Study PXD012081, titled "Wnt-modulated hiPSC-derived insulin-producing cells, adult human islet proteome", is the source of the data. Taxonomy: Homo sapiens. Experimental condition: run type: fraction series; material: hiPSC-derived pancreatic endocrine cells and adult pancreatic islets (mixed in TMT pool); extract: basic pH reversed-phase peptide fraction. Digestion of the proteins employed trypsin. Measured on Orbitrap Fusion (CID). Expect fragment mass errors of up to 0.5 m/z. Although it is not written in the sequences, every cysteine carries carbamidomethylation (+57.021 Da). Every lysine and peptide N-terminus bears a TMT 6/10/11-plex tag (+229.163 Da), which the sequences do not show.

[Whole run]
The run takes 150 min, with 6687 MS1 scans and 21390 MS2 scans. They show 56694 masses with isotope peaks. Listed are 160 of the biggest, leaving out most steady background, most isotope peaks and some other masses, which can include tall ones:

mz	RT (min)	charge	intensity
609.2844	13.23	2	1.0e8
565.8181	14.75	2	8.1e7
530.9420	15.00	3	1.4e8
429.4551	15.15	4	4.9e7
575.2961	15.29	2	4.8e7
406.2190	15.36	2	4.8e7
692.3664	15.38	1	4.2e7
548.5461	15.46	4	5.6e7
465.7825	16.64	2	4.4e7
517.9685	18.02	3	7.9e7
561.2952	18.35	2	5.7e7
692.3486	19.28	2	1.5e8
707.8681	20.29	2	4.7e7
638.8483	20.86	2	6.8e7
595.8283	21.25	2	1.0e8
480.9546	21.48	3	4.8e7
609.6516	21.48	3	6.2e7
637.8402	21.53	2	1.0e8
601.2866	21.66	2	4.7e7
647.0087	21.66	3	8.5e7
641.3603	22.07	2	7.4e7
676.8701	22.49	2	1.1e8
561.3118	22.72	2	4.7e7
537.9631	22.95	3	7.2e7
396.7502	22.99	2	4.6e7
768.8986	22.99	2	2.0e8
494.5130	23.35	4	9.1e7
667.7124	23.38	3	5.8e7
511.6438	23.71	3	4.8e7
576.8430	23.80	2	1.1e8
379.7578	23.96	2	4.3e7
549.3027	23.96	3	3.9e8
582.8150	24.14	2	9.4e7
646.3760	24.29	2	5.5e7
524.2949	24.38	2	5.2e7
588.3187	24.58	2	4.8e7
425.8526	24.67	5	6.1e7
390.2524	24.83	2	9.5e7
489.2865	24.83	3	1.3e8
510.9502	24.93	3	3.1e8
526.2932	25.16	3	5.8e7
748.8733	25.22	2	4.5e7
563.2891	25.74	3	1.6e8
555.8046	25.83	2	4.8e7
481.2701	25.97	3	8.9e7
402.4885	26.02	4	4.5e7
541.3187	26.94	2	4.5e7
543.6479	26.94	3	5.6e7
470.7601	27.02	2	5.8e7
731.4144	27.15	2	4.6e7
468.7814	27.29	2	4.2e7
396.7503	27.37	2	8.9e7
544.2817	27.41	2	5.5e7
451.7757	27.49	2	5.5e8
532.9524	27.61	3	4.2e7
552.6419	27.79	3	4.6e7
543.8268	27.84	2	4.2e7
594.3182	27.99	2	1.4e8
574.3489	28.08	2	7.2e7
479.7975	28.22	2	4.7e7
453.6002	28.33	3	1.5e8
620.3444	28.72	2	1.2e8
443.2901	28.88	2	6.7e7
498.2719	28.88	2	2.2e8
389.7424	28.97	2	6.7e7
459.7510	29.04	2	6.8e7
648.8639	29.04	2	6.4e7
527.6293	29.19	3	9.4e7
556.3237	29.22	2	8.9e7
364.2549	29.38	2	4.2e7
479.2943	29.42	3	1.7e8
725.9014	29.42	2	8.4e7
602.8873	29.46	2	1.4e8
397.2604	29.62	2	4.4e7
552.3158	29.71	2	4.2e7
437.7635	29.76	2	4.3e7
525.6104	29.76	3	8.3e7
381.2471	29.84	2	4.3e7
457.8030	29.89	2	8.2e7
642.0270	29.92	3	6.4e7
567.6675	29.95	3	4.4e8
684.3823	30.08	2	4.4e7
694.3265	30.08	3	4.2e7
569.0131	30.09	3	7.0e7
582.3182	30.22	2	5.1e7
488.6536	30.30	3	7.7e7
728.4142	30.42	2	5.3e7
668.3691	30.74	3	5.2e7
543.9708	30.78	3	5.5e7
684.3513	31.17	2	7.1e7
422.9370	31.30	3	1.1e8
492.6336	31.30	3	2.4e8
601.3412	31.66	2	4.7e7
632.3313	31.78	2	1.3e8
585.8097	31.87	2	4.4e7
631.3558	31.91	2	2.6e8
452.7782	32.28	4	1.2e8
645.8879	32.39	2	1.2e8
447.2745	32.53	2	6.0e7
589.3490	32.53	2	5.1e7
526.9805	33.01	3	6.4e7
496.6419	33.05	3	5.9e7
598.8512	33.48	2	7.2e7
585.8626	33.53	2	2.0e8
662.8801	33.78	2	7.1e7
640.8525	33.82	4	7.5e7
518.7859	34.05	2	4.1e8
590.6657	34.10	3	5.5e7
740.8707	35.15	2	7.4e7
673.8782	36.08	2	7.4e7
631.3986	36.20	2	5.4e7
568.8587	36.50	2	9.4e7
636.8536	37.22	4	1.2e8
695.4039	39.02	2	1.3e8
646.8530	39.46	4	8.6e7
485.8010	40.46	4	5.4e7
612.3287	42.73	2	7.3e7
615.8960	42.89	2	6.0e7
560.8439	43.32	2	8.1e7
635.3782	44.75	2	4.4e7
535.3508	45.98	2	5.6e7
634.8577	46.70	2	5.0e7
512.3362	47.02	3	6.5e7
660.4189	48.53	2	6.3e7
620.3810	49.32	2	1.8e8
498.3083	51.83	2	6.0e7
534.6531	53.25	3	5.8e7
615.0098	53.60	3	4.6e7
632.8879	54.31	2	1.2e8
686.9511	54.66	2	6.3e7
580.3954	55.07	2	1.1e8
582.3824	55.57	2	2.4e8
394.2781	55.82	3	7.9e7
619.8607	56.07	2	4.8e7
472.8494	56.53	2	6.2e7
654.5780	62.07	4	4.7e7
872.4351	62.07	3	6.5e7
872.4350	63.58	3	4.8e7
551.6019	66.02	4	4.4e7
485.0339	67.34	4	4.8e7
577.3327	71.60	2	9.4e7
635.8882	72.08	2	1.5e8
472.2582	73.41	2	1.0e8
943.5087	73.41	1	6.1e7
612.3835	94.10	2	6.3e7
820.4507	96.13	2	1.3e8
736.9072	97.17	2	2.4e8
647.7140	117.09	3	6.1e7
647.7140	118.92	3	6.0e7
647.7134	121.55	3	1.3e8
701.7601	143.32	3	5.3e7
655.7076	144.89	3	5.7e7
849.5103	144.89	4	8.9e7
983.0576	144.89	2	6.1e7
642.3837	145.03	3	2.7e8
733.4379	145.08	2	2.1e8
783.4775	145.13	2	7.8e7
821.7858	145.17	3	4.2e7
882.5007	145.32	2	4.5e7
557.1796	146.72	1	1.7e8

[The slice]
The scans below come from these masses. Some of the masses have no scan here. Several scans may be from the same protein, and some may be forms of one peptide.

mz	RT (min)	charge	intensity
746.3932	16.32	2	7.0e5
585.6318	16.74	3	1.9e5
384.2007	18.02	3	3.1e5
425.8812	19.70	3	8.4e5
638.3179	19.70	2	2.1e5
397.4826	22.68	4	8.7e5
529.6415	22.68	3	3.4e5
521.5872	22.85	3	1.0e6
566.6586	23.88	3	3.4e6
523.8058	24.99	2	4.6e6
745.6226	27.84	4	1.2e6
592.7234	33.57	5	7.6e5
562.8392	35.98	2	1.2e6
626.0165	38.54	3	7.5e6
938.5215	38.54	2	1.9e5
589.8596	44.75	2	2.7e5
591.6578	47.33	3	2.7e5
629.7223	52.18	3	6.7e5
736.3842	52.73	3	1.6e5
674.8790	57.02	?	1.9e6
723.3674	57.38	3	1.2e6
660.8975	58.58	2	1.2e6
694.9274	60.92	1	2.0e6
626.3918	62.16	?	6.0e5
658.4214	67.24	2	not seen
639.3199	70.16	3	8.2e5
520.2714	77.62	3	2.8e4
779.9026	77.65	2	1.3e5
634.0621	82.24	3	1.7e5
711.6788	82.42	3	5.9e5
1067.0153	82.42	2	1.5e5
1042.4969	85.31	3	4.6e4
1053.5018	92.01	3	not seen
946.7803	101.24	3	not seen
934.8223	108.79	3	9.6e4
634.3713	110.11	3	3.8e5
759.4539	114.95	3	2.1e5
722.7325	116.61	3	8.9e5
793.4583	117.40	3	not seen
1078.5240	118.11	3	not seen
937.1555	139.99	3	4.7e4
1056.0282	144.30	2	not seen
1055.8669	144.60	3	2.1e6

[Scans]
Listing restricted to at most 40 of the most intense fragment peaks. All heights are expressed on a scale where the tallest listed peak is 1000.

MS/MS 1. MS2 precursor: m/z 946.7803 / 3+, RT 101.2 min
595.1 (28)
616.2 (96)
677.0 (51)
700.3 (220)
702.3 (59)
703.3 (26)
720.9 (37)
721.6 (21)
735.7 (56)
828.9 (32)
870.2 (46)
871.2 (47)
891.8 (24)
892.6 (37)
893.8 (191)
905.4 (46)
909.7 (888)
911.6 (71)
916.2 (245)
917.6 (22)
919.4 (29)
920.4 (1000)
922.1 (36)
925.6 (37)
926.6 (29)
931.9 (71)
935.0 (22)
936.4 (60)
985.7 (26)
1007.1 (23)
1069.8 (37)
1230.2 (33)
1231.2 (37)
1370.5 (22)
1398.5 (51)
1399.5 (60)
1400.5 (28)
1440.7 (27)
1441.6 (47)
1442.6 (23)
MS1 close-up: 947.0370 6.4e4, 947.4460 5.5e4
Proposed peptides:
1) NTWAPAPDTWAPAPDQTEQDQNR | 0.90
Fragment ions: 616.2 [y10^2] | 700.3 [y12^2] | 702.3 [b4] | 703.3 [b4 iso1] | 720.9 [b11^2] | 936.4 [y16^2] | 1230.2 [y10] | 1398.5 [y12] | 1440.7 [b11]

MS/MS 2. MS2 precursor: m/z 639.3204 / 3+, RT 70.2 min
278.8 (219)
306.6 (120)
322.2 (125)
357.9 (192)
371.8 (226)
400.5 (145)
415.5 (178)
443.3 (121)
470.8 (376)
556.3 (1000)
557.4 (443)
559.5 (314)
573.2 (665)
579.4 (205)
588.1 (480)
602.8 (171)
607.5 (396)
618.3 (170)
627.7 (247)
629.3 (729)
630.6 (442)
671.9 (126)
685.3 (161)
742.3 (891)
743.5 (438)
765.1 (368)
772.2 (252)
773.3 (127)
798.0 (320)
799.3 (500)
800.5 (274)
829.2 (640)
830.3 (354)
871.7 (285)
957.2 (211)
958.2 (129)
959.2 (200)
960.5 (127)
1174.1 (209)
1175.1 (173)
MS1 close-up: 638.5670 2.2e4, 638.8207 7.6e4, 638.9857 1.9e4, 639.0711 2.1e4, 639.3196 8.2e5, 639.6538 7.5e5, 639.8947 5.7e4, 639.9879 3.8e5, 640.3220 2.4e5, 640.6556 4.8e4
Proposed peptides:
1) VNWIGCQGSEPHFR | 0.99
Fragment ions: 278.8 [y4^2] | 322.2 [y2] | 371.8 [b4^2] | 415.5 [y7^2] | 443.3 [b2] | 556.3 [y4] | 557.4 [y4 iso1] | 559.5 [y9^2] | 573.2 [b8^2] | 588.1 [y10^2] | 629.3 [b3] | 671.9 [b10-18^2] | 685.3 [y5] | 742.3 [b4] | 743.5 [b4 iso1] | 772.2 [y6] | 773.3 [y6 iso1] | 798.0 [b12^2] | 799.3 [b5] | 829.2 [y7] | 830.3 [y7 iso1] | 871.7 [b13^2] | 957.2 [y8] | 958.2 [y8 iso1] | 959.2 [b6] | 1174.1 [y10] | 1175.1 [y10 iso1]

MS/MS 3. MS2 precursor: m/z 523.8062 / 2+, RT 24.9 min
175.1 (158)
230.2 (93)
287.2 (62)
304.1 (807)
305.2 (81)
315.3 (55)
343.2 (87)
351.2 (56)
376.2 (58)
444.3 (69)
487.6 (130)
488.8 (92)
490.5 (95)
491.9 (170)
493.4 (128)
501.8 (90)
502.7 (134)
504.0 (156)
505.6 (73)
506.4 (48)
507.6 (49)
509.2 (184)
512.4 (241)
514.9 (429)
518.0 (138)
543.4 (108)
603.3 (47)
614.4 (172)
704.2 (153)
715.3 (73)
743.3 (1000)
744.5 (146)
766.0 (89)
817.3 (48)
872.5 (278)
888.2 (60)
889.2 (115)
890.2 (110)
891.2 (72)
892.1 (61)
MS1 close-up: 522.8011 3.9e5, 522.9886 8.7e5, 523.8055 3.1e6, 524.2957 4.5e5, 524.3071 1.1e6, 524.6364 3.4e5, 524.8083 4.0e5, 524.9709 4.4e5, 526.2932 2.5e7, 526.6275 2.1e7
Proposed peptides:
1) LTVAEER | 0.99
Fragment ions: 175.1 [y1] | 287.2 [y2-17] | 304.1 [y2] | 315.3 [a1] | 343.2 [b1] | 444.3 [b2] | 514.9 [p-18^2] | 543.4 [b3] | 603.3 [y5] | 614.4 [b4] | 704.2 [y6] | 743.3 [b5] | 744.5 [b5 iso1] | 872.5 [b6]

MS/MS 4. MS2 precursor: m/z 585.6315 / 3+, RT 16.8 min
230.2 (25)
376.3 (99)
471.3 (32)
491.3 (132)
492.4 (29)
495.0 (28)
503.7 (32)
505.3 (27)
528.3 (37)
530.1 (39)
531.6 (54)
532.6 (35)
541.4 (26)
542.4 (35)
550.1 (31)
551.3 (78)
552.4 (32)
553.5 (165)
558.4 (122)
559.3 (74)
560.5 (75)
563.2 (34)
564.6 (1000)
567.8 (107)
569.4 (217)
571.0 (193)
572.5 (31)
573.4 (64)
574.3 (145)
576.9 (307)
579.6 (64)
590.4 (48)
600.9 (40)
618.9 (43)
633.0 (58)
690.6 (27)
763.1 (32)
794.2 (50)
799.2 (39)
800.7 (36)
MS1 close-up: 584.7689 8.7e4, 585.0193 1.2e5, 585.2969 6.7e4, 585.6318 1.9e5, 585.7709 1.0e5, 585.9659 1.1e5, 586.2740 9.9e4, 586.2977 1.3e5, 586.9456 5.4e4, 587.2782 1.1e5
Proposed peptides:
1) NYEASM[Oxidation]SHVDK | 0.99
Fragment ions: 376.3 [y1] | 491.3 [y2] | 492.4 [y2 iso1] | 560.5 [y8^2] | 574.3 [b8-18^2] | 590.4 [y3] | 633.0 [b9^2]

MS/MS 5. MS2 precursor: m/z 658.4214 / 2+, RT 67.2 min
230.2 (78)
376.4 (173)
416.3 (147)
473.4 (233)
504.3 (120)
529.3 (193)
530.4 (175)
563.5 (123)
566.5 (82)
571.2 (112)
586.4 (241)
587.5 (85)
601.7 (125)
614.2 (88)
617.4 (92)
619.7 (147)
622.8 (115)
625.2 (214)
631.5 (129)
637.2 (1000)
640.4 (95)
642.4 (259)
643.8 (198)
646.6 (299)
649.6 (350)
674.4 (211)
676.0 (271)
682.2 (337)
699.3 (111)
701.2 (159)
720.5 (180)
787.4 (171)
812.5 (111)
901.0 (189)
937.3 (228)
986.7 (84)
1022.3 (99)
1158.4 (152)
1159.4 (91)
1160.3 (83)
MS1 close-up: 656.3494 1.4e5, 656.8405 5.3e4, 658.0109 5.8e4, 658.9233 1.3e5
Proposed peptides:
1) GEIIGIQK | 0.99
Fragment ions: 376.4 [y1] | 416.3 [b2] | 504.3 [y2] | 529.3 [b3] | 617.4 [y3] | 642.4 [b4] | 649.6 [p-18^2] | 674.4 [y4] | 699.3 [b5] | 787.4 [y5] | 812.5 [b6]

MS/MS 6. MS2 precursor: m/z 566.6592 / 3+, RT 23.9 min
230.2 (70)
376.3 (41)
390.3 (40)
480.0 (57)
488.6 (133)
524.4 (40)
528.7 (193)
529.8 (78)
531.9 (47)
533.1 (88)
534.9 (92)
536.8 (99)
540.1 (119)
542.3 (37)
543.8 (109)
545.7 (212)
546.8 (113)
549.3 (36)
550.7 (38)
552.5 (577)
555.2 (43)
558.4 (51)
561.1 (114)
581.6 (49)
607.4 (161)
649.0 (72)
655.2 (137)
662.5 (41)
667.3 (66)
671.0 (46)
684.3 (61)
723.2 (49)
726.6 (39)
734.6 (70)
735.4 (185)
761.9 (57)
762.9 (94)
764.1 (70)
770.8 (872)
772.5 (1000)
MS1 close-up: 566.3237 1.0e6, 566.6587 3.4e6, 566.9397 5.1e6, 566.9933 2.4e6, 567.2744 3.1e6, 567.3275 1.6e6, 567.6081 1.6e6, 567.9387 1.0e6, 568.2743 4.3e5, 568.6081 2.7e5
Proposed peptides:
1) CFGEQNKK | 0.99
Fragment ions: 376.3 [y1] | 390.3 [b1] | 488.6 [y4^2] | 543.8 [y5-18^2] | 552.5 [y5^2] | 561.1 [p-18^3] | 581.6 [y6^2] | 655.2 [y7^2] | 723.2 [b4]

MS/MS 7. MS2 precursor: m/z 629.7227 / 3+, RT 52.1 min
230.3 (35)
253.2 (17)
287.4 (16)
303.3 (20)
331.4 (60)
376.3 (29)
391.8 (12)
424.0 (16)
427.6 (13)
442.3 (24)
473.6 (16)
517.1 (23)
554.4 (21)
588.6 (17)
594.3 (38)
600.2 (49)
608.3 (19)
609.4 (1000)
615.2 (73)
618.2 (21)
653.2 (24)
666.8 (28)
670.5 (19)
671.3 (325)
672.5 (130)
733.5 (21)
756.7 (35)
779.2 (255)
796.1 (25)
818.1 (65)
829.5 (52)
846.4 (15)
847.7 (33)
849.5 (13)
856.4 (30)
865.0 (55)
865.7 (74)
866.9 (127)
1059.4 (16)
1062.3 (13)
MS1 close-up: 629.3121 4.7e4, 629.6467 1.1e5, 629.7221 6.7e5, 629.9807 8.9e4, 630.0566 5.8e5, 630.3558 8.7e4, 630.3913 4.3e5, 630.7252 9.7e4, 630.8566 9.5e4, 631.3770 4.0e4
Proposed peptides:
1) TPQDPSSVLKK | 0.99
Fragment ions: 331.4 [b1] | 376.3 [y1] | 517.1 [y5^2] | 609.4 [y7^2] | 666.8 [y8^2] | 671.3 [b4] | 672.5 [b4 iso1] | 733.5 [y2] | 756.7 [b10^2] | 779.2 [y10^2] | 829.5 [y3-17]

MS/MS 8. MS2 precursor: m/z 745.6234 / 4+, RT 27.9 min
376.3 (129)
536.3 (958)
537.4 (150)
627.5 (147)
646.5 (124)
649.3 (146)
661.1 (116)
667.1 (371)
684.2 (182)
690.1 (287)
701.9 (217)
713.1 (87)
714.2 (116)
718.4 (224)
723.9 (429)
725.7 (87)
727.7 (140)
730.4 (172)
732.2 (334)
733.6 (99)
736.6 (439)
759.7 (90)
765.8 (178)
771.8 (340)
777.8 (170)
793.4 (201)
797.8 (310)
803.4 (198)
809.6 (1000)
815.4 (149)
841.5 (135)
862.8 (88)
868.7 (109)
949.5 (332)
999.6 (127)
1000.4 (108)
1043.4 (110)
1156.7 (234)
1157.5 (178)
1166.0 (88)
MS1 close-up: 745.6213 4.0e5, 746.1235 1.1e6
Proposed peptides:
1) DKTGTDSNSTESSETSTGSLCK | 0.99
Fragment ions: 376.3 [y1] | 536.3 [y2] | 537.4 [y2 iso1] | 649.3 [y3] | 718.4 [y4-18] | 733.6 [b10^2] | 793.4 [y5] | 797.8 [b11^2] | 803.4 [b3] | 841.5 [b12^2] | 949.5 [b14^2] | 1043.4 [b16^2] | 1157.5 [b19-17^2 or b19-18^2] | 1166.0 [b19^2]

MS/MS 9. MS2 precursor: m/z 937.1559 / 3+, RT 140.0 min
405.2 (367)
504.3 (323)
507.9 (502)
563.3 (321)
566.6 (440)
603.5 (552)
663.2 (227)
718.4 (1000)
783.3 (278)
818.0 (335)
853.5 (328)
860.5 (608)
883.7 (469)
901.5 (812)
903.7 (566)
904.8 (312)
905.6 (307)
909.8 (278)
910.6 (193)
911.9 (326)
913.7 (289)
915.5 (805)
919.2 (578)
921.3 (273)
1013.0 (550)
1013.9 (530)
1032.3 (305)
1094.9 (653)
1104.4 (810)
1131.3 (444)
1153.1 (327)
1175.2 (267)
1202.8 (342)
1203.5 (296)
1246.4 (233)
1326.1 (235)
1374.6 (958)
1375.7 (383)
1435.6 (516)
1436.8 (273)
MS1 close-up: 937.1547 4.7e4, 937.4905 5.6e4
Proposed peptides:
1) VYAPASTLVDQPYAN[Deamidated]EGTVVVTER | 0.90
Fragment ions: 405.2 [y3] | 504.3 [y4] | 563.3 [b3] | 603.5 [y5] | 718.4 [y13^2] | 818.0 [b13^2] | 853.5 [b14^2] | 860.5 [y8] | 1032.3 [b8] | 1094.9 [b19-18^2] | 1104.4 [y10] | 1175.2 [y11] | 1203.5 [b21^2] | 1246.4 [b10] | 1374.6 [b11] | 1375.7 [b11 iso1] | 1435.6 [y13] | 1436.8 [y13 iso1]

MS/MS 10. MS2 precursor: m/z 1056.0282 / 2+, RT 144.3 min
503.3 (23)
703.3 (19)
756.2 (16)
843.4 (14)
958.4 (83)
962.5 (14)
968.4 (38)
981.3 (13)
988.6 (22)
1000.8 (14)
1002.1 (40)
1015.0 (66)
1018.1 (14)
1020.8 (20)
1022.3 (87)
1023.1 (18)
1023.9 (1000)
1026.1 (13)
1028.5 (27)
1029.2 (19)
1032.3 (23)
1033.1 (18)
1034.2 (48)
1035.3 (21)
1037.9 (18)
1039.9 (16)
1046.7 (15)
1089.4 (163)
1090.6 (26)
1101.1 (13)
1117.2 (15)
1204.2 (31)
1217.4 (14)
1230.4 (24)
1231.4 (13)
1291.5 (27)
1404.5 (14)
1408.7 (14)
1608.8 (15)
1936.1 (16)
Proposed peptides:
1) AVCM[Oxidation]LSN[Deamidated]TTAIAEAWAR | 0.90
Fragment ions: 503.3 [y4] | 703.3 [y6] | 988.6 [y9] | 1022.3 [b7] | 1023.1 [b7 iso1] | 1089.4 [y10] | 1291.5 [y12]

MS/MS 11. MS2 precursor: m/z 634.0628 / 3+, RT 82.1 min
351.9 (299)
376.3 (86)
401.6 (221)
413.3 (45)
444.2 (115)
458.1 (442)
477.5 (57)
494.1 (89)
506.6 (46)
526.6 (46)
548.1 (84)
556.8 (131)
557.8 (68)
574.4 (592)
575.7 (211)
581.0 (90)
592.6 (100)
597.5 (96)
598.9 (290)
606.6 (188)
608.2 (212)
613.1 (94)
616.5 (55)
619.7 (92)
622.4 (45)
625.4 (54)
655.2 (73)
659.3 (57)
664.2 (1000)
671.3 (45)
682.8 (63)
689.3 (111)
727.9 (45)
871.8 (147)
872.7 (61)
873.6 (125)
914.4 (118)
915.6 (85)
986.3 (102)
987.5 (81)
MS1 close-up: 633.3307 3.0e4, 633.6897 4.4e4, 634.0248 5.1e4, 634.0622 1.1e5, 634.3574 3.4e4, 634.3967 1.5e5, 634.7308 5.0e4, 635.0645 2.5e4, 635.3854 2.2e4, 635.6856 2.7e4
Proposed peptides:
1) KDVLPTVDPTK | 0.99
Fragment ions: 351.9 [b2^2] | 376.3 [y1] | 401.6 [b3^2] | 458.1 [b4^2] | 477.5 [y2] | 494.1 [y7^2] | 506.6 [b5^2] | 556.8 [b6^2] | 574.4 [y3] | 597.5 [b7-18^2] | 606.6 [b7^2] | 664.2 [b8^2] | 671.3 [y4-18] | 689.3 [y4] | 914.4 [b4]

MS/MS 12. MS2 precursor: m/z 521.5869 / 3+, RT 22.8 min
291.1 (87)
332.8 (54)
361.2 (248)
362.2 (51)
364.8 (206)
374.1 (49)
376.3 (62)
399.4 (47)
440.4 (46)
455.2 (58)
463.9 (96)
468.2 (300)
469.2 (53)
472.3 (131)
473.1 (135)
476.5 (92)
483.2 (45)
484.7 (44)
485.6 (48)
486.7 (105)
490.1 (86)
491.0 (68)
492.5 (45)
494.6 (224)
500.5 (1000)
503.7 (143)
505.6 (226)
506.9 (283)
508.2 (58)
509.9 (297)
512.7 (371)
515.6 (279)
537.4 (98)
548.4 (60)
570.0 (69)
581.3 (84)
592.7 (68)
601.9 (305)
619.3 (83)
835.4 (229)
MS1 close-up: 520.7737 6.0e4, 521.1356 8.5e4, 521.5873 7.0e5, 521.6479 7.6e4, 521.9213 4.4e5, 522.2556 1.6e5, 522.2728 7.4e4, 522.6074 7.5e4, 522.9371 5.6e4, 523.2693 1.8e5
Proposed peptides:
1) THLM[Oxidation]SEEEWR | 0.99
Fragment ions: 291.1 [b3^2] | 361.2 [y2] | 362.2 [y2 iso1] | 364.8 [b4^2] | 399.4 [b5-18^2] | 463.9 [b6-18^2] | 468.2 [b2] | 469.2 [b2 iso1] | 472.3 [y3-18] | 490.1 [y3] | 515.6 [p-18^3] | 537.4 [b7^2] | 548.4 [y8^2] | 581.3 [b3] | 592.7 [b8-18^2] | 601.9 [b8^2] | 619.3 [y4] | 835.4 [y6]

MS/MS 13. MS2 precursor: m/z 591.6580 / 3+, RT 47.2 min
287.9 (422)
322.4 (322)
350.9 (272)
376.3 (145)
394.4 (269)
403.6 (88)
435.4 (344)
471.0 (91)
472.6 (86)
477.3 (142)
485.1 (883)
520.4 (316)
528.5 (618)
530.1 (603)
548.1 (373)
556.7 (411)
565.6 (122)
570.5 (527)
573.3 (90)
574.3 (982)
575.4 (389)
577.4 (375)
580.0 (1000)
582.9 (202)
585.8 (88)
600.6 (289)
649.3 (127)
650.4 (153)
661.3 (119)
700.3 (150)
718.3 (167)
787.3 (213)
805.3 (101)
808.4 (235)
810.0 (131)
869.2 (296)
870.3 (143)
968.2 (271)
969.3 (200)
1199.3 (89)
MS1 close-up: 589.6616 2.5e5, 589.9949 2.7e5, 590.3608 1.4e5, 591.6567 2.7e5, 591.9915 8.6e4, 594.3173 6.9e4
Proposed peptides:
1) GFSQYGVSGSPTK | 0.99
Fragment ions: 287.9 [y3^2] | 376.3 [y1] | 403.6 [y6^2] | 435.4 [b6^2] | 477.3 [y2] | 485.1 [b7^2] | 528.5 [b8^2] | 556.7 [b9^2] | 574.3 [y3] | 575.4 [y3 iso1] | 585.8 [p-18^3] | 600.6 [b10^2] | 649.3 [b4] | 661.3 [y4] | 700.3 [y5-18] | 718.3 [y5] | 787.3 [y6-18] | 805.3 [y6] | 869.2 [b6] | 870.3 [b6 iso1] | 968.2 [b7] | 969.3 [b7 iso1] | 1199.3 [b10]

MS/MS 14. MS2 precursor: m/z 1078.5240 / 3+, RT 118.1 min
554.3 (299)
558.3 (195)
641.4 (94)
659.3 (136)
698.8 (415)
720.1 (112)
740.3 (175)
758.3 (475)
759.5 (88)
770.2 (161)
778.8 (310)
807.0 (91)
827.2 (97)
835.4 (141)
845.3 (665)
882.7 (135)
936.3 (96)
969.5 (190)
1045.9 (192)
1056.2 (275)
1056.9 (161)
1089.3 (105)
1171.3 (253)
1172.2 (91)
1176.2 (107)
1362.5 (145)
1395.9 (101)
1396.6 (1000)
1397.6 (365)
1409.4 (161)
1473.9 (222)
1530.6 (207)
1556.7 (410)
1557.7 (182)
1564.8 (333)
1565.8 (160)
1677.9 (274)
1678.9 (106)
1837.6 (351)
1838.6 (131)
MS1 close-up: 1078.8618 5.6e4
Proposed peptides:
1) NTITVSPFSGESDICPQDSSTNIHELR | 0.99
Fragment ions: 554.3 [y4] | 558.3 [b3] | 641.4 [b4-18] | 659.3 [b4] | 698.8 [y12^2] | 740.3 [b5-18] | 758.3 [b5] | 759.5 [b5 iso1] | 778.8 [y13^2] | 835.4 [y14^2] | 845.3 [b6] | 936.3 [y16^2] | 969.5 [y8] | 1089.3 [b18^2 or b8] | 1171.3 [y10] | 1172.2 [y10 iso1] | 1362.5 [b11] | 1396.6 [y12] | 1397.6 [y12 iso1] | 1409.4 [b24^2] | 1473.9 [b25^2] | 1530.6 [b26^2] | 1556.7 [y13] | 1557.7 [y13 iso1] | 1564.8 [b13] | 1565.8 [b13 iso1] | 1677.9 [b14] | 1678.9 [b14 iso1] | 1837.6 [b15] | 1838.6 [b15 iso1]

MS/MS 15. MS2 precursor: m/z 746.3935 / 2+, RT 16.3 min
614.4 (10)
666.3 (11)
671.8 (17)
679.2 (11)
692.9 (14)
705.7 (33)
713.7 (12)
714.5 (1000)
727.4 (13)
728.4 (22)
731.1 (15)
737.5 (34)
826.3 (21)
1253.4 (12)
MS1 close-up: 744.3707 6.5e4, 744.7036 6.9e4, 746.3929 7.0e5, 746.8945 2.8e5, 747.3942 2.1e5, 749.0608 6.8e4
Proposed peptides:
1) QQQLVSGM[Oxidation]AER | 0.90
Fragment ions: 737.5 [p-18^2] | 826.3 [b5]

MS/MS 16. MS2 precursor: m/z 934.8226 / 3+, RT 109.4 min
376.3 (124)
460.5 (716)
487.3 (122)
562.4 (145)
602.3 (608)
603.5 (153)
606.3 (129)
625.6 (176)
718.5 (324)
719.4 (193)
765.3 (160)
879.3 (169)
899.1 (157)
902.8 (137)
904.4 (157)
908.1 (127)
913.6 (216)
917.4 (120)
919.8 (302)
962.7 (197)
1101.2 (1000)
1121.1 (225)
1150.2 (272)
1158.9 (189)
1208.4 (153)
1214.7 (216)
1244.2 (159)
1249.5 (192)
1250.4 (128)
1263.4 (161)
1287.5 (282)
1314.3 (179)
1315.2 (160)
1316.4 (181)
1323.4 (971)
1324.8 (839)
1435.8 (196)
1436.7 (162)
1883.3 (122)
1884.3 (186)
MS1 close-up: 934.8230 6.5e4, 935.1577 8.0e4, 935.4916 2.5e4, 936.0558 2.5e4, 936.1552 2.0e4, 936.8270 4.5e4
Proposed peptides:
1) SAVDYNTCAGVWSQDKWK | 0.99
Fragment ions: 376.3 [y1] | 460.5 [y3^2] | 487.3 [b3] | 562.4 [y2] | 602.3 [b4] | 603.5 [b4 iso1] | 606.3 [b9^2] | 625.6 [y6^2 or b10-18^2] | 718.5 [y7^2] | 765.3 [b5] | 879.3 [b6] | 919.8 [y3] | 962.7 [y12^2] | 1101.2 [y14^2] | 1121.1 [b16^2] | 1158.9 [y15^2] | 1208.4 [y16^2] | 1249.5 [y6] | 1250.4 [y6 iso1] | 1435.8 [y7] | 1436.7 [y7 iso1]

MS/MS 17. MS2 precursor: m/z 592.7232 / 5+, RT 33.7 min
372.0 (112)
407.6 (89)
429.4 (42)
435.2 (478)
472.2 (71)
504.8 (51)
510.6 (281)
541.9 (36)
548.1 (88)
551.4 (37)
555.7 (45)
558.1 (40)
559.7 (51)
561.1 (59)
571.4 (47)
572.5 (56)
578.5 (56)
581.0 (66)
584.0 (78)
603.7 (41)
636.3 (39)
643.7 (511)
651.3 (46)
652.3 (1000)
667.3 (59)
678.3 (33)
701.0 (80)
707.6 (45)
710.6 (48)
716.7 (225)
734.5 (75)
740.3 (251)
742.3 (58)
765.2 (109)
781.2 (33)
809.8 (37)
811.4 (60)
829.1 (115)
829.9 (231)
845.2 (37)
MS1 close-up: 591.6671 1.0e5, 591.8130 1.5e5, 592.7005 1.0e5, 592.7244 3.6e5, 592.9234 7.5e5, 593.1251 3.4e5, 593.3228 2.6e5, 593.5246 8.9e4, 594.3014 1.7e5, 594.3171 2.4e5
Proposed peptides:
1) VAENVADKNEEPSSNHIPHGK | 0.99
Fragment ions: 435.2 [y10^3] | 652.3 [y10^2] | 667.3 [y4] | 716.7 [y11^2 or y15^3] | 740.3 [y16^3] | 742.3 [b5] | 765.2 [b10^2 or b17^3] | 829.9 [b11^2]

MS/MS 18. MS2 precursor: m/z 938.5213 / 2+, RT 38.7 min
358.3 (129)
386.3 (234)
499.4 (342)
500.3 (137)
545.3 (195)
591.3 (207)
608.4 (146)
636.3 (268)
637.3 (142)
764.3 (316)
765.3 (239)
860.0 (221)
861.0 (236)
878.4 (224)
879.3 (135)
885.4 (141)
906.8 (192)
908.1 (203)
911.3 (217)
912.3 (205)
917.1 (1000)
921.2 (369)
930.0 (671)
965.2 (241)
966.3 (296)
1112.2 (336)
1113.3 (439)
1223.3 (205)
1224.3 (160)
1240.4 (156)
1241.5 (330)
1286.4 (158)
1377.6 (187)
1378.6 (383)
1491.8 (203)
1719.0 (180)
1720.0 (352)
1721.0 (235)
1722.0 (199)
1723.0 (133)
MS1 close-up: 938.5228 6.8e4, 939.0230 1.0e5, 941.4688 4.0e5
Proposed peptides:
1) GVLHQFSGTETNK | 0.99
Fragment ions: 358.3 [a2 or y1-18] | 386.3 [b2] | 499.4 [b3] | 500.3 [b3 iso1] | 591.3 [y3] | 608.4 [a4] | 636.3 [b4] | 637.3 [b4 iso1] | 764.3 [b5] | 878.4 [y6] | 879.3 [y6 iso1] | 911.3 [b6] | 965.2 [y7] | 1112.2 [y8] | 1240.4 [y9] | 1377.6 [y10]

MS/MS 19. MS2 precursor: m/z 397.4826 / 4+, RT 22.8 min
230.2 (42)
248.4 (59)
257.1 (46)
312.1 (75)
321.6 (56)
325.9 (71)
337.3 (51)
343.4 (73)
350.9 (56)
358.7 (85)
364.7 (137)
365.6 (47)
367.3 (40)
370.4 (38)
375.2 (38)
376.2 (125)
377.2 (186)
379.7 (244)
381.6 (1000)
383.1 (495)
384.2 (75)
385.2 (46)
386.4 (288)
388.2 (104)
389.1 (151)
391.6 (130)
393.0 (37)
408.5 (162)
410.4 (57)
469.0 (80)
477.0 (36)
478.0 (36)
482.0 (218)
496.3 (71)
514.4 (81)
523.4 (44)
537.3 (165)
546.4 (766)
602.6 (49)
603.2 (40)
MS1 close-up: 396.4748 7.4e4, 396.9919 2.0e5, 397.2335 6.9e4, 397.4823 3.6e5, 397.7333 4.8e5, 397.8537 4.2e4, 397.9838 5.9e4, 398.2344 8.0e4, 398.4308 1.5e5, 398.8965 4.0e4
Proposed peptides:
1) LKDM[Oxidation]ELAHR | 0.99
Fragment ions: 312.1 [y2] | 383.1 [y3] | 384.2 [y3 iso1] | 408.5 [b3^2] | 482.0 [b4^2] | 496.3 [y4] | 537.3 [b5-18^2] | 546.4 [b5^2]

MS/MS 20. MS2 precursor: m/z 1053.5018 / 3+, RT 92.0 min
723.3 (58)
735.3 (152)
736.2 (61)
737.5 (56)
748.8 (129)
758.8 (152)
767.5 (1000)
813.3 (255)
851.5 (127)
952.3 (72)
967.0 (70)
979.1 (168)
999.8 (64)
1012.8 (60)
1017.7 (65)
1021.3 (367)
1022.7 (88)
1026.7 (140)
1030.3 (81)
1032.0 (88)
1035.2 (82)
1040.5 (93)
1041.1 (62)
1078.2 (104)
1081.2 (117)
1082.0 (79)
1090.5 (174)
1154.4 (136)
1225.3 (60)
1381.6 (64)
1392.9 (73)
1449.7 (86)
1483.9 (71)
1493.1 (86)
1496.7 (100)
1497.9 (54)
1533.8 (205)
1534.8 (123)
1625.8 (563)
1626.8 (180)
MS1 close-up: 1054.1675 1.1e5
Proposed peptides:
1) HNLETQEGGWDEPPNFVQNSM[Oxidation]QLSR | 0.99
Fragment ions: 723.3 [b4] | 737.5 [y6] | 748.8 [b11^2] | 767.5 [y13^2] | 813.3 [b12^2] | 851.5 [y7] | 1032.0 [b16-18^2] | 1041.1 [b16^2] | 1090.5 [b17^2] | 1154.4 [b18^2] | 1381.6 [b10] | 1392.9 [b22^2] | 1493.1 [b24^2] | 1496.7 [b11] | 1497.9 [b11 iso1] | 1533.8 [y13] | 1534.8 [y13 iso1] | 1625.8 [b12] | 1626.8 [b12 iso1]

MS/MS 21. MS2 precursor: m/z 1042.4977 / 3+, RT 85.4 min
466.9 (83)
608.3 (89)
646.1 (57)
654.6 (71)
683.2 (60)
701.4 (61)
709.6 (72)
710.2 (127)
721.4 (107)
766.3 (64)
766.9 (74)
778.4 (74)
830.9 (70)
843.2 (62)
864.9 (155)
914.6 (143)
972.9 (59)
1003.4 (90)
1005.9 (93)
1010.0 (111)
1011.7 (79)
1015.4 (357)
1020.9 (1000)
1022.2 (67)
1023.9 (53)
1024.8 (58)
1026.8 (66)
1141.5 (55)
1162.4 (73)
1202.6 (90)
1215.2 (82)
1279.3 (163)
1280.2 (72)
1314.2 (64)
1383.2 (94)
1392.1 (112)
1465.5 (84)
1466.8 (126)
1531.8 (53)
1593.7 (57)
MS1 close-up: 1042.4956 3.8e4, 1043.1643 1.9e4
Proposed peptides:
1) IHQIGPGMVQQIQSVCM[Oxidation]ECQGHGER isolated at M+1 | 0.98
Fragment ions: 466.9 [b7^2] | 608.3 [b3] | 683.2 [y6] | 710.2 [b11^2] | 721.4 [b4] | 766.3 [b12^2] | 778.4 [b5] | 830.9 [b13^2] | 843.2 [y7] | 864.9 [b14-18^2] | 914.6 [b15-18^2] | 972.9 [y16-18^2] | 1003.4 [b16^2] | 1141.5 [b18^2] | 1162.4 [b9] | 1202.6 [y21^2] | 1279.3 [y10] | 1280.2 [y10 iso1] | 1392.1 [y24^2] | 1465.5 [y12] | 1466.8 [b24-18^2] | 1531.8 [b12] | 1593.7 [y13]

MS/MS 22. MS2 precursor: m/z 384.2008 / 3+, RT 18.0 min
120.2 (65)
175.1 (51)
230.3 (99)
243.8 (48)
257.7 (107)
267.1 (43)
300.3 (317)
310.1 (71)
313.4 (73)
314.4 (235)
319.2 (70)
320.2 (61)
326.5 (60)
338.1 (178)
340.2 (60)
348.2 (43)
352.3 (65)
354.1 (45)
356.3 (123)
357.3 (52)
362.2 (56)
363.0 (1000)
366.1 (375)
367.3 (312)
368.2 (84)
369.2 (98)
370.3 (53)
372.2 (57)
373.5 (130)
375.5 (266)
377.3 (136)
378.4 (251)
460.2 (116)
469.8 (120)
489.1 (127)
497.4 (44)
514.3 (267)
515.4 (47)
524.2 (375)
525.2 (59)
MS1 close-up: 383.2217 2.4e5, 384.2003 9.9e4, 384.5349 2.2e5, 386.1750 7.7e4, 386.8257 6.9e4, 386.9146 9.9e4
Proposed peptides:
1) HFLM[Oxidation]SDR | 0.99
Fragment ions: 120.2 [Imm-F] | 175.1 [y1] | 257.7 [b2^2] | 314.4 [b3^2] | 319.2 [y5^2] | 377.3 [y3] | 378.4 [p-18^3] | 489.1 [b6^2] | 514.3 [b2] | 515.4 [b2 iso1] | 524.2 [y4] | 525.2 [y4 iso1]

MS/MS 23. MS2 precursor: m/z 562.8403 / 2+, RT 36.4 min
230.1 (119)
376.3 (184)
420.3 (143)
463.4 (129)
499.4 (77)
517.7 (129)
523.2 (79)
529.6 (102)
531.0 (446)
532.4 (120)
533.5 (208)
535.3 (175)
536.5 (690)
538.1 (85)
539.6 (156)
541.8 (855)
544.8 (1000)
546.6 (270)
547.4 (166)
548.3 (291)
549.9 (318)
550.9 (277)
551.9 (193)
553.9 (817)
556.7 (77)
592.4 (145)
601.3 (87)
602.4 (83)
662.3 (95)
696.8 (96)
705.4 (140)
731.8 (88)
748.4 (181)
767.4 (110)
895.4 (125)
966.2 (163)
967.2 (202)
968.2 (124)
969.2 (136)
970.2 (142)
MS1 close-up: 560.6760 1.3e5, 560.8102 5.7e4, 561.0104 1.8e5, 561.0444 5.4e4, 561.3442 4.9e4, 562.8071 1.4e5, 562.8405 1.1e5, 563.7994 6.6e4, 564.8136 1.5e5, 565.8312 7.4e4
Proposed peptides:
1) QRPPLER | 0.40
2) AGERPPLR | 0.15
3) something else | 0.45
More than one peptide fits the precursor and some of the fragments.
Fragment ions (best match): 553.9 [p-18^2] | 767.4 [y6]

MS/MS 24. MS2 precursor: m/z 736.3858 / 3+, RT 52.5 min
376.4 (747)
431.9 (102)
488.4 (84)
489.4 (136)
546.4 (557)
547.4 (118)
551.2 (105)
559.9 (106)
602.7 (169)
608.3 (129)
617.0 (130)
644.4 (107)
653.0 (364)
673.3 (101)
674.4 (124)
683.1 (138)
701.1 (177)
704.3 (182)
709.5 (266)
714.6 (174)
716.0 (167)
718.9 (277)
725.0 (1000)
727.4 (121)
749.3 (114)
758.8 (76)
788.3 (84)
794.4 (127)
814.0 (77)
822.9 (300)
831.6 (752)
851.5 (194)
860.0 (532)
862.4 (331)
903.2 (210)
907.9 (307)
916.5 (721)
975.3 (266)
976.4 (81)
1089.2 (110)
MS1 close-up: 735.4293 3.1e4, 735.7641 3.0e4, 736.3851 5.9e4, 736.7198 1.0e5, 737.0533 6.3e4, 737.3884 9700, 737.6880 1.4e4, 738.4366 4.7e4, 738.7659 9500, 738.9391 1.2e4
Proposed peptides:
1) GGEM[Oxidation]EILNNTDNQGIK | 0.99
Fragment ions: 376.4 [y1] | 489.4 [y2] | 546.4 [y3] | 547.4 [y3 iso1] | 559.9 [y8^2] | 602.7 [b9^2] | 617.0 [y9^2] | 653.0 [b10^2] | 673.3 [y10^2] | 674.4 [y4] | 749.3 [b5] | 788.3 [y5] | 794.4 [y12^2] | 831.6 [b13^2] | 860.0 [b14^2] | 862.4 [b6] | 916.5 [b15^2]

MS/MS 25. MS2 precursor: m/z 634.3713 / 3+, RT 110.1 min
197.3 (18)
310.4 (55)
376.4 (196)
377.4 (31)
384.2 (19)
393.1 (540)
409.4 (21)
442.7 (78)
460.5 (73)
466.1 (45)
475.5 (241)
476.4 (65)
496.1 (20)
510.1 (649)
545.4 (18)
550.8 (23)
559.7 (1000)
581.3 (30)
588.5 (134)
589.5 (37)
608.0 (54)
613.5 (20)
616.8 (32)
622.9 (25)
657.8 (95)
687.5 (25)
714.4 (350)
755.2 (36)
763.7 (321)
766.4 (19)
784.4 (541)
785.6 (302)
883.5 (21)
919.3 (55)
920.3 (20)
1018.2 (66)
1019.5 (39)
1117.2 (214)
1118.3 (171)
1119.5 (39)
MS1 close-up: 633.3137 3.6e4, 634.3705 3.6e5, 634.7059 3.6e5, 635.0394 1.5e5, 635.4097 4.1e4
Proposed peptides:
1) EDTSEQVVPVLVK | 0.99
Fragment ions: 376.4 [y1] | 377.4 [y1 iso1] | 393.1 [y5^2] | 475.5 [y2] | 476.4 [y2 iso1] | 510.1 [b7^2] | 559.7 [b8^2] | 588.5 [y3] | 589.5 [y3 iso1] | 608.0 [b9^2] | 687.5 [y4] | 714.4 [y11^2] | 763.7 [b12^2] | 766.4 [y5-18] | 784.4 [y5] | 785.6 [y5 iso1] | 883.5 [y6] | 919.3 [b6] | 920.3 [b6 iso1] | 1018.2 [b7] | 1117.2 [b8] | 1118.3 [b8 iso1]

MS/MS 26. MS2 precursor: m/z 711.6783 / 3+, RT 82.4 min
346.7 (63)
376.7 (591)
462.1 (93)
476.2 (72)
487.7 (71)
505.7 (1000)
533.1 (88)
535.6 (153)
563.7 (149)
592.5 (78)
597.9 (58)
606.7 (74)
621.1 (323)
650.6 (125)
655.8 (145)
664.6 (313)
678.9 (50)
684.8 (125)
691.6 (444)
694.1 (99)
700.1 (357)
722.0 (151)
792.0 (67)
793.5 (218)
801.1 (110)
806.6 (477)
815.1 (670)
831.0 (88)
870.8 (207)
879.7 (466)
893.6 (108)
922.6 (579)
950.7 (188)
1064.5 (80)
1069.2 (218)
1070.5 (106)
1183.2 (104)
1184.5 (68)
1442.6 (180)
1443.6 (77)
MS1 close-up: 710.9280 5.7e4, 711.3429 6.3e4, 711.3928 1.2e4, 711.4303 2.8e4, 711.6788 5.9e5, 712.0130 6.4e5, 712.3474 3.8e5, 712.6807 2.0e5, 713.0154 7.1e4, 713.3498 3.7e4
Proposed peptides:
1) SM[Oxidation]VTEEFNGSDWEK | 0.99
Fragment ions: 346.7 [y3^2] | 376.7 [y1] | 462.1 [b6^2] | 476.2 [y6^2] | 487.7 [y2-18] | 505.7 [y2] | 533.1 [y7^2] | 535.6 [b7^2 or a3] | 563.7 [b3] | 592.5 [b8^2] | 606.7 [y8^2] | 621.1 [b9^2] | 664.6 [b4 or b10^2] | 691.6 [y3] | 722.0 [b11^2] | 793.5 [b5] | 806.6 [y4] | 815.1 [b12^2] | 870.8 [b13-18^2] | 879.7 [b13^2] | 893.6 [y5] | 922.6 [b6] | 950.7 [y6] | 1442.6 [b11] | 1443.6 [b11 iso1]

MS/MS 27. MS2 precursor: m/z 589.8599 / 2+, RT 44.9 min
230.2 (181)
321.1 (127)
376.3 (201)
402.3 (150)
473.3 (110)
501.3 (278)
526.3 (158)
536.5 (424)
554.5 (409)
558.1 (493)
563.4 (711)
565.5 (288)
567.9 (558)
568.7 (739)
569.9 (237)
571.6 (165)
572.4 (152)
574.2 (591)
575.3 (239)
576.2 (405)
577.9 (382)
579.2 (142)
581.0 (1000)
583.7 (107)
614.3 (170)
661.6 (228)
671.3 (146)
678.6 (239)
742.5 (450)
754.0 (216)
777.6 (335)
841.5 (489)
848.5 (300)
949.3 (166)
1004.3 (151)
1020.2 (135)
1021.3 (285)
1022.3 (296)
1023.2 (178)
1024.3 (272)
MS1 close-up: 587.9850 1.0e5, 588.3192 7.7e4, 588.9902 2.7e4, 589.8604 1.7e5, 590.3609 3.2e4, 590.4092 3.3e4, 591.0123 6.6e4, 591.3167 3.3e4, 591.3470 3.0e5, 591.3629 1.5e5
Proposed peptides:
1) TAVIGAVYR | 0.99
Fragment ions: 321.1 [y2-17] | 402.3 [b2] | 473.3 [a3] | 501.3 [b3] | 581.0 [p-18^2] | 614.3 [b4] | 671.3 [b5] | 742.5 [b6] | 777.6 [y7] | 841.5 [b7] | 848.5 [y8]

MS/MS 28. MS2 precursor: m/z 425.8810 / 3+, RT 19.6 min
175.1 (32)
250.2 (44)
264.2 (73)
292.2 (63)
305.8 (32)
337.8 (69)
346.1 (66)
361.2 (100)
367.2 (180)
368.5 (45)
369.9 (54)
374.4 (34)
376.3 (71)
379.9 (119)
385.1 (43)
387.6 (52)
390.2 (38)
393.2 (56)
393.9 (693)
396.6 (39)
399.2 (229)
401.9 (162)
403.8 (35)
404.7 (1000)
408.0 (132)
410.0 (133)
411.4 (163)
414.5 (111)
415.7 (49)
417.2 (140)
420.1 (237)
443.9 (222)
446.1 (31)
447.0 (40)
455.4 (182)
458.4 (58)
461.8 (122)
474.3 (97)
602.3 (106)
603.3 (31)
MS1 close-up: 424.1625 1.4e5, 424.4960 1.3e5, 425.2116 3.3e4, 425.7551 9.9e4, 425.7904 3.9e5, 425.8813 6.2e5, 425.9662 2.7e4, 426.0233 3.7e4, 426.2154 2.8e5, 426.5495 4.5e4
Proposed peptides:
1) HCM[Oxidation]QLWR | 0.99
Fragment ions: 175.1 [y1] | 361.2 [y2] | 367.2 [b1] | 401.9 [b4^2] | 420.1 [p-18^3] | 455.4 [y6^2] | 458.4 [b5^2] | 474.3 [y3] | 602.3 [y4] | 603.3 [y4 iso1]

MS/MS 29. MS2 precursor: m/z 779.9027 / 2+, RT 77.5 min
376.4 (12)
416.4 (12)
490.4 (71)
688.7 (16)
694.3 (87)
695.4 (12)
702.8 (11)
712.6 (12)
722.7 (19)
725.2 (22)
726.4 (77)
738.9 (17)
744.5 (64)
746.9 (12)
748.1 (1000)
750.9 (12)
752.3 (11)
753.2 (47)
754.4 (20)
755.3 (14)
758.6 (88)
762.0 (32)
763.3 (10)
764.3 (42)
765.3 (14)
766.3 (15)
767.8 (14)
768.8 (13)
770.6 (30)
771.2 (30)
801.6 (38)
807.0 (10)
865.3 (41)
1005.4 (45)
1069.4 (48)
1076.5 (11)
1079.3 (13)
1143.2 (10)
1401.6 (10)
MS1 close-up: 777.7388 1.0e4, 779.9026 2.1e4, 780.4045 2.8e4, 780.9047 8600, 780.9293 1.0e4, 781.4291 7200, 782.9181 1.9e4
Proposed peptides:
1) WYDLM[Oxidation]DNK | 0.90
Fragment ions: 490.4 [y2] | 694.3 [b3] | 695.4 [b3 iso1] | 865.3 [y5] | 1069.4 [b6]

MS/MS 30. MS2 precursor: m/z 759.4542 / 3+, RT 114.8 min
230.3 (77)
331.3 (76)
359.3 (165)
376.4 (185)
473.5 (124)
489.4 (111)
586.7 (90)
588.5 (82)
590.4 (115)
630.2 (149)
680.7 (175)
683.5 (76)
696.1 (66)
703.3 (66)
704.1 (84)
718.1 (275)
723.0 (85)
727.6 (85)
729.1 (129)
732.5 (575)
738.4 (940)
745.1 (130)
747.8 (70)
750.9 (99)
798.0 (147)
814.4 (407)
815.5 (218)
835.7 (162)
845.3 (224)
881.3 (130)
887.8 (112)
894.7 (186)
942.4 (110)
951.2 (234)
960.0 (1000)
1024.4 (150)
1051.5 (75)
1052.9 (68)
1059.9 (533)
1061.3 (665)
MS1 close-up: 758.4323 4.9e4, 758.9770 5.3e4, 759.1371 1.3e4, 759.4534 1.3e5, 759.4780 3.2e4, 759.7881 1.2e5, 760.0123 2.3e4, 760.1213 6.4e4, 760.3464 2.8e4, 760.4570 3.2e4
Proposed peptides:
1) EPSSQLFSKPEVIK | 0.99
Fragment ions: 331.3 [a1] | 359.3 [b1 or y1-17] | 376.4 [y1] | 489.4 [y2] | 586.7 [y6^2] | 588.5 [y3] | 630.2 [y7^2 or b4] | 703.3 [y8^2] | 723.0 [b9-18^2] | 814.4 [y5] | 815.5 [y5 iso1] | 845.3 [b11^2] | 894.7 [b12^2] | 951.2 [b13^2] | 960.0 [y13^2]

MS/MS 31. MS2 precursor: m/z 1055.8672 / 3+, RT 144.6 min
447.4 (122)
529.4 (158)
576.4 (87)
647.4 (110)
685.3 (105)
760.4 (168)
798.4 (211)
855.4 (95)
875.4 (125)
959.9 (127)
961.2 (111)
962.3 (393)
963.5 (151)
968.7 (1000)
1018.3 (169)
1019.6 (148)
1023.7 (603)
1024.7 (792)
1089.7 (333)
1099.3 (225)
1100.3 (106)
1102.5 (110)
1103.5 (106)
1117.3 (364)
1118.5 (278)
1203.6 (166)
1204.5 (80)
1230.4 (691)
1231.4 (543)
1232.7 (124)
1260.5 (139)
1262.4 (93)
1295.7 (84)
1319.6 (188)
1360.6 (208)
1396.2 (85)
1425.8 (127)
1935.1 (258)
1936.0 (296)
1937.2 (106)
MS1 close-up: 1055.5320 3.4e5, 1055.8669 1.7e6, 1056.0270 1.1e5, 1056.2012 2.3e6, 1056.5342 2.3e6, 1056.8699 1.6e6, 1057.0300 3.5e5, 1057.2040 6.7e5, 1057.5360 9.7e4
Proposed peptides:
1) SPDVGLYGVIPECGETYHSDLAEAK | 0.99
Fragment ions: 447.4 [y2] | 529.4 [b3] | 576.4 [y3] | 647.4 [y4] | 685.3 [b5] | 760.4 [y5] | 798.4 [b6] | 855.4 [y13^2] | 875.4 [y6] | 959.9 [y15-17^2 or y15-18^2] | 961.2 [b7] | 962.3 [y7] | 963.5 [y7 iso1] | 968.7 [y15^2] | 1018.3 [b8] | 1024.7 [y16^2] | 1099.3 [y8] | 1100.3 [y8 iso1] | 1102.5 [b18^2] | 1117.3 [b9] | 1118.5 [b9 iso1] | 1203.6 [b20^2] | 1230.4 [b10] | 1231.4 [b10 iso1] | 1260.5 [b21^2 or y21-18^2] | 1262.4 [y9] | 1295.7 [b22^2] | 1319.6 [y22^2]

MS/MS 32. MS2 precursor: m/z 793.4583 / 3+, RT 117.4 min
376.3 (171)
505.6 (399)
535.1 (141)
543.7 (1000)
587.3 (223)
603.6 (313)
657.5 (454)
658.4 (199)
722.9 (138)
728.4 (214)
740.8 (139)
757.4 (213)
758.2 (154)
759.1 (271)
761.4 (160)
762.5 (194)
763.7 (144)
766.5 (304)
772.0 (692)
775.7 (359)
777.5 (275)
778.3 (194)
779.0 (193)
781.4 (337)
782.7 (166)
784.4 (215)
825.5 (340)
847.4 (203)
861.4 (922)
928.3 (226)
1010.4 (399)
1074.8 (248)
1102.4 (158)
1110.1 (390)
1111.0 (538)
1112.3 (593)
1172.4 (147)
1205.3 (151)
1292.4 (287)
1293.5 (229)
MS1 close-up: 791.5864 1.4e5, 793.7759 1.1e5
Proposed peptides:
1) EGFCLQNVDKAPLAK isolated at M+1 | 0.65
2) something else | 0.35
Fragment ions: 376.3 [y1] | 543.7 [y6^2] | 657.5 [y4] | 658.4 [y4 iso1] | 728.4 [y5] | 762.5 [y10-18^2] | 825.5 [b10^2] | 861.4 [b11^2] | 1010.4 [y14^2] | 1292.4 [b9] | 1293.5 [b9 iso1]

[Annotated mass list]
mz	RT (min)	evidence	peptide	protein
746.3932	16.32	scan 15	QQQLVSGM[Oxidation]AER	FNBP4
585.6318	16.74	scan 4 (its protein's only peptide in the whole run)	NYEASM[Oxidation]SHVDK	INPP5A (rests on one peptide)
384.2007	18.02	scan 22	HFLM[Oxidation]SDR	ARRB2
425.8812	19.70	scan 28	HCM[Oxidation]QLWR	OGT
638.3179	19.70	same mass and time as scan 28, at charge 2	HCM[Oxidation]QLWR	OGT
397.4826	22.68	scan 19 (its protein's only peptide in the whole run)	LKDM[Oxidation]ELAHR	ARHGEF11 (rests on one peptide)
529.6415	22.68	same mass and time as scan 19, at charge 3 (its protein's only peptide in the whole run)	LKDM[Oxidation]ELAHR	ARHGEF11 (rests on one peptide)
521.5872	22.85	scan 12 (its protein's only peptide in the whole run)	THLM[Oxidation]SEEEWR	CKS2 (rests on one peptide)
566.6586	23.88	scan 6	CFGEQNKK	AIMP2
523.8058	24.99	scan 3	LTVAEER	RPS4Y1
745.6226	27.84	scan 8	DKTGTDSNSTESSETSTGSLCK	FNBP4
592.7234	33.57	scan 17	VAENVADKNEEPSSNHIPHGK	GOLM2
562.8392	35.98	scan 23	QRPPLER (only a guess)	-
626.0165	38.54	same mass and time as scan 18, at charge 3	GVLHQFSGTETNK	AK4
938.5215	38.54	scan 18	GVLHQFSGTETNK	AK4
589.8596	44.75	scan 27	TAVIGAVYR	ABCC1
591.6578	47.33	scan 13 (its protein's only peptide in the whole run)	GFSQYGVSGSPTK	MIOS (rests on one peptide)
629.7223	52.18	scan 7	TPQDPSSVLKK	GNL1
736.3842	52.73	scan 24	GGEM[Oxidation]EILNNTDNQGIK	IQGAP2
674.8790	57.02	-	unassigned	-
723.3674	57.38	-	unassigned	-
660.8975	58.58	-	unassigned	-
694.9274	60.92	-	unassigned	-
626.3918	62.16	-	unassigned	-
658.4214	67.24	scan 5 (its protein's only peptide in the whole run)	GEIIGIQK	TMEM45B (rests on one peptide)
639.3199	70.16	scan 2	VNWIGCQGSEPHFR	QSOX1
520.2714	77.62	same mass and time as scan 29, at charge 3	WYDLM[Oxidation]DNK	ESYT1
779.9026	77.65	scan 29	WYDLM[Oxidation]DNK	ESYT1
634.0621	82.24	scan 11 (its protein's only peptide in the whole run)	KDVLPTVDPTK	FAM177A1 (rests on one peptide)
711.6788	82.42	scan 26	SM[Oxidation]VTEEFNGSDWEK	CENPV
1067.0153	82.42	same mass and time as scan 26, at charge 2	SM[Oxidation]VTEEFNGSDWEK	CENPV
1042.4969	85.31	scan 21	IHQIGPGMVQQIQSVCM[Oxidation]ECQGHGER isolated at M+1	DNAJA1
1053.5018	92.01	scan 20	HNLETQEGGWDEPPNFVQNSM[Oxidation]QLSR	IQGAP1
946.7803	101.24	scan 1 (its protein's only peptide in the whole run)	NTWAPAPDTWAPAPDQTEQDQNR	ILRUN (rests on one peptide)
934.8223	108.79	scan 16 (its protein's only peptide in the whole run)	SAVDYNTCAGVWSQDKWK	YTHDF2 (rests on one peptide)
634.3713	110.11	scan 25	EDTSEQVVPVLVK	ABCC1
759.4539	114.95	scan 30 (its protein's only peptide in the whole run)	EPSSQLFSKPEVIK	ESRP2 (rests on one peptide)
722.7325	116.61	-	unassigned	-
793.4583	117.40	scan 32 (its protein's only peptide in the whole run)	EGFCLQNVDKAPLAK isolated at M+1 (uncertain)	RPS6KA5, if the peptide is right (rests on one peptide)
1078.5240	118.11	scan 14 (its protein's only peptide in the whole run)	NTITVSPFSGESDICPQDSSTNIHELR	PNPLA2 (rests on one peptide)
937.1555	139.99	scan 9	VYAPASTLVDQPYAN[Deamidated]EGTVVVTER	DSG2
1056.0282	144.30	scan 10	AVCM[Oxidation]LSN[Deamidated]TTAIAEAWAR	TUBA1A (or a close relative)
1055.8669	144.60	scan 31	SPDVGLYGVIPECGETYHSDLAEAK	IQGAP1

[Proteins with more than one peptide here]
- Scans 8 and 15: 2 peptides of Formin-binding protein 4 (FNBP4, Q8N3X1). These scans cover residues 653-674 and 983-993 of its 1017 residues.
- Scans 20 and 31: 2 peptides of Ras GTPase-activating-like protein IQGAP1 (IQGAP1, P46940). These scans cover residues 648-672 and 698-722 of its 1657 residues.
- Scans 25 and 27: 2 peptides of Multidrug resistance-associated protein 1 (ABCC1, P33527). These scans cover residues 247-259 and 397-405 of its 1531 residues.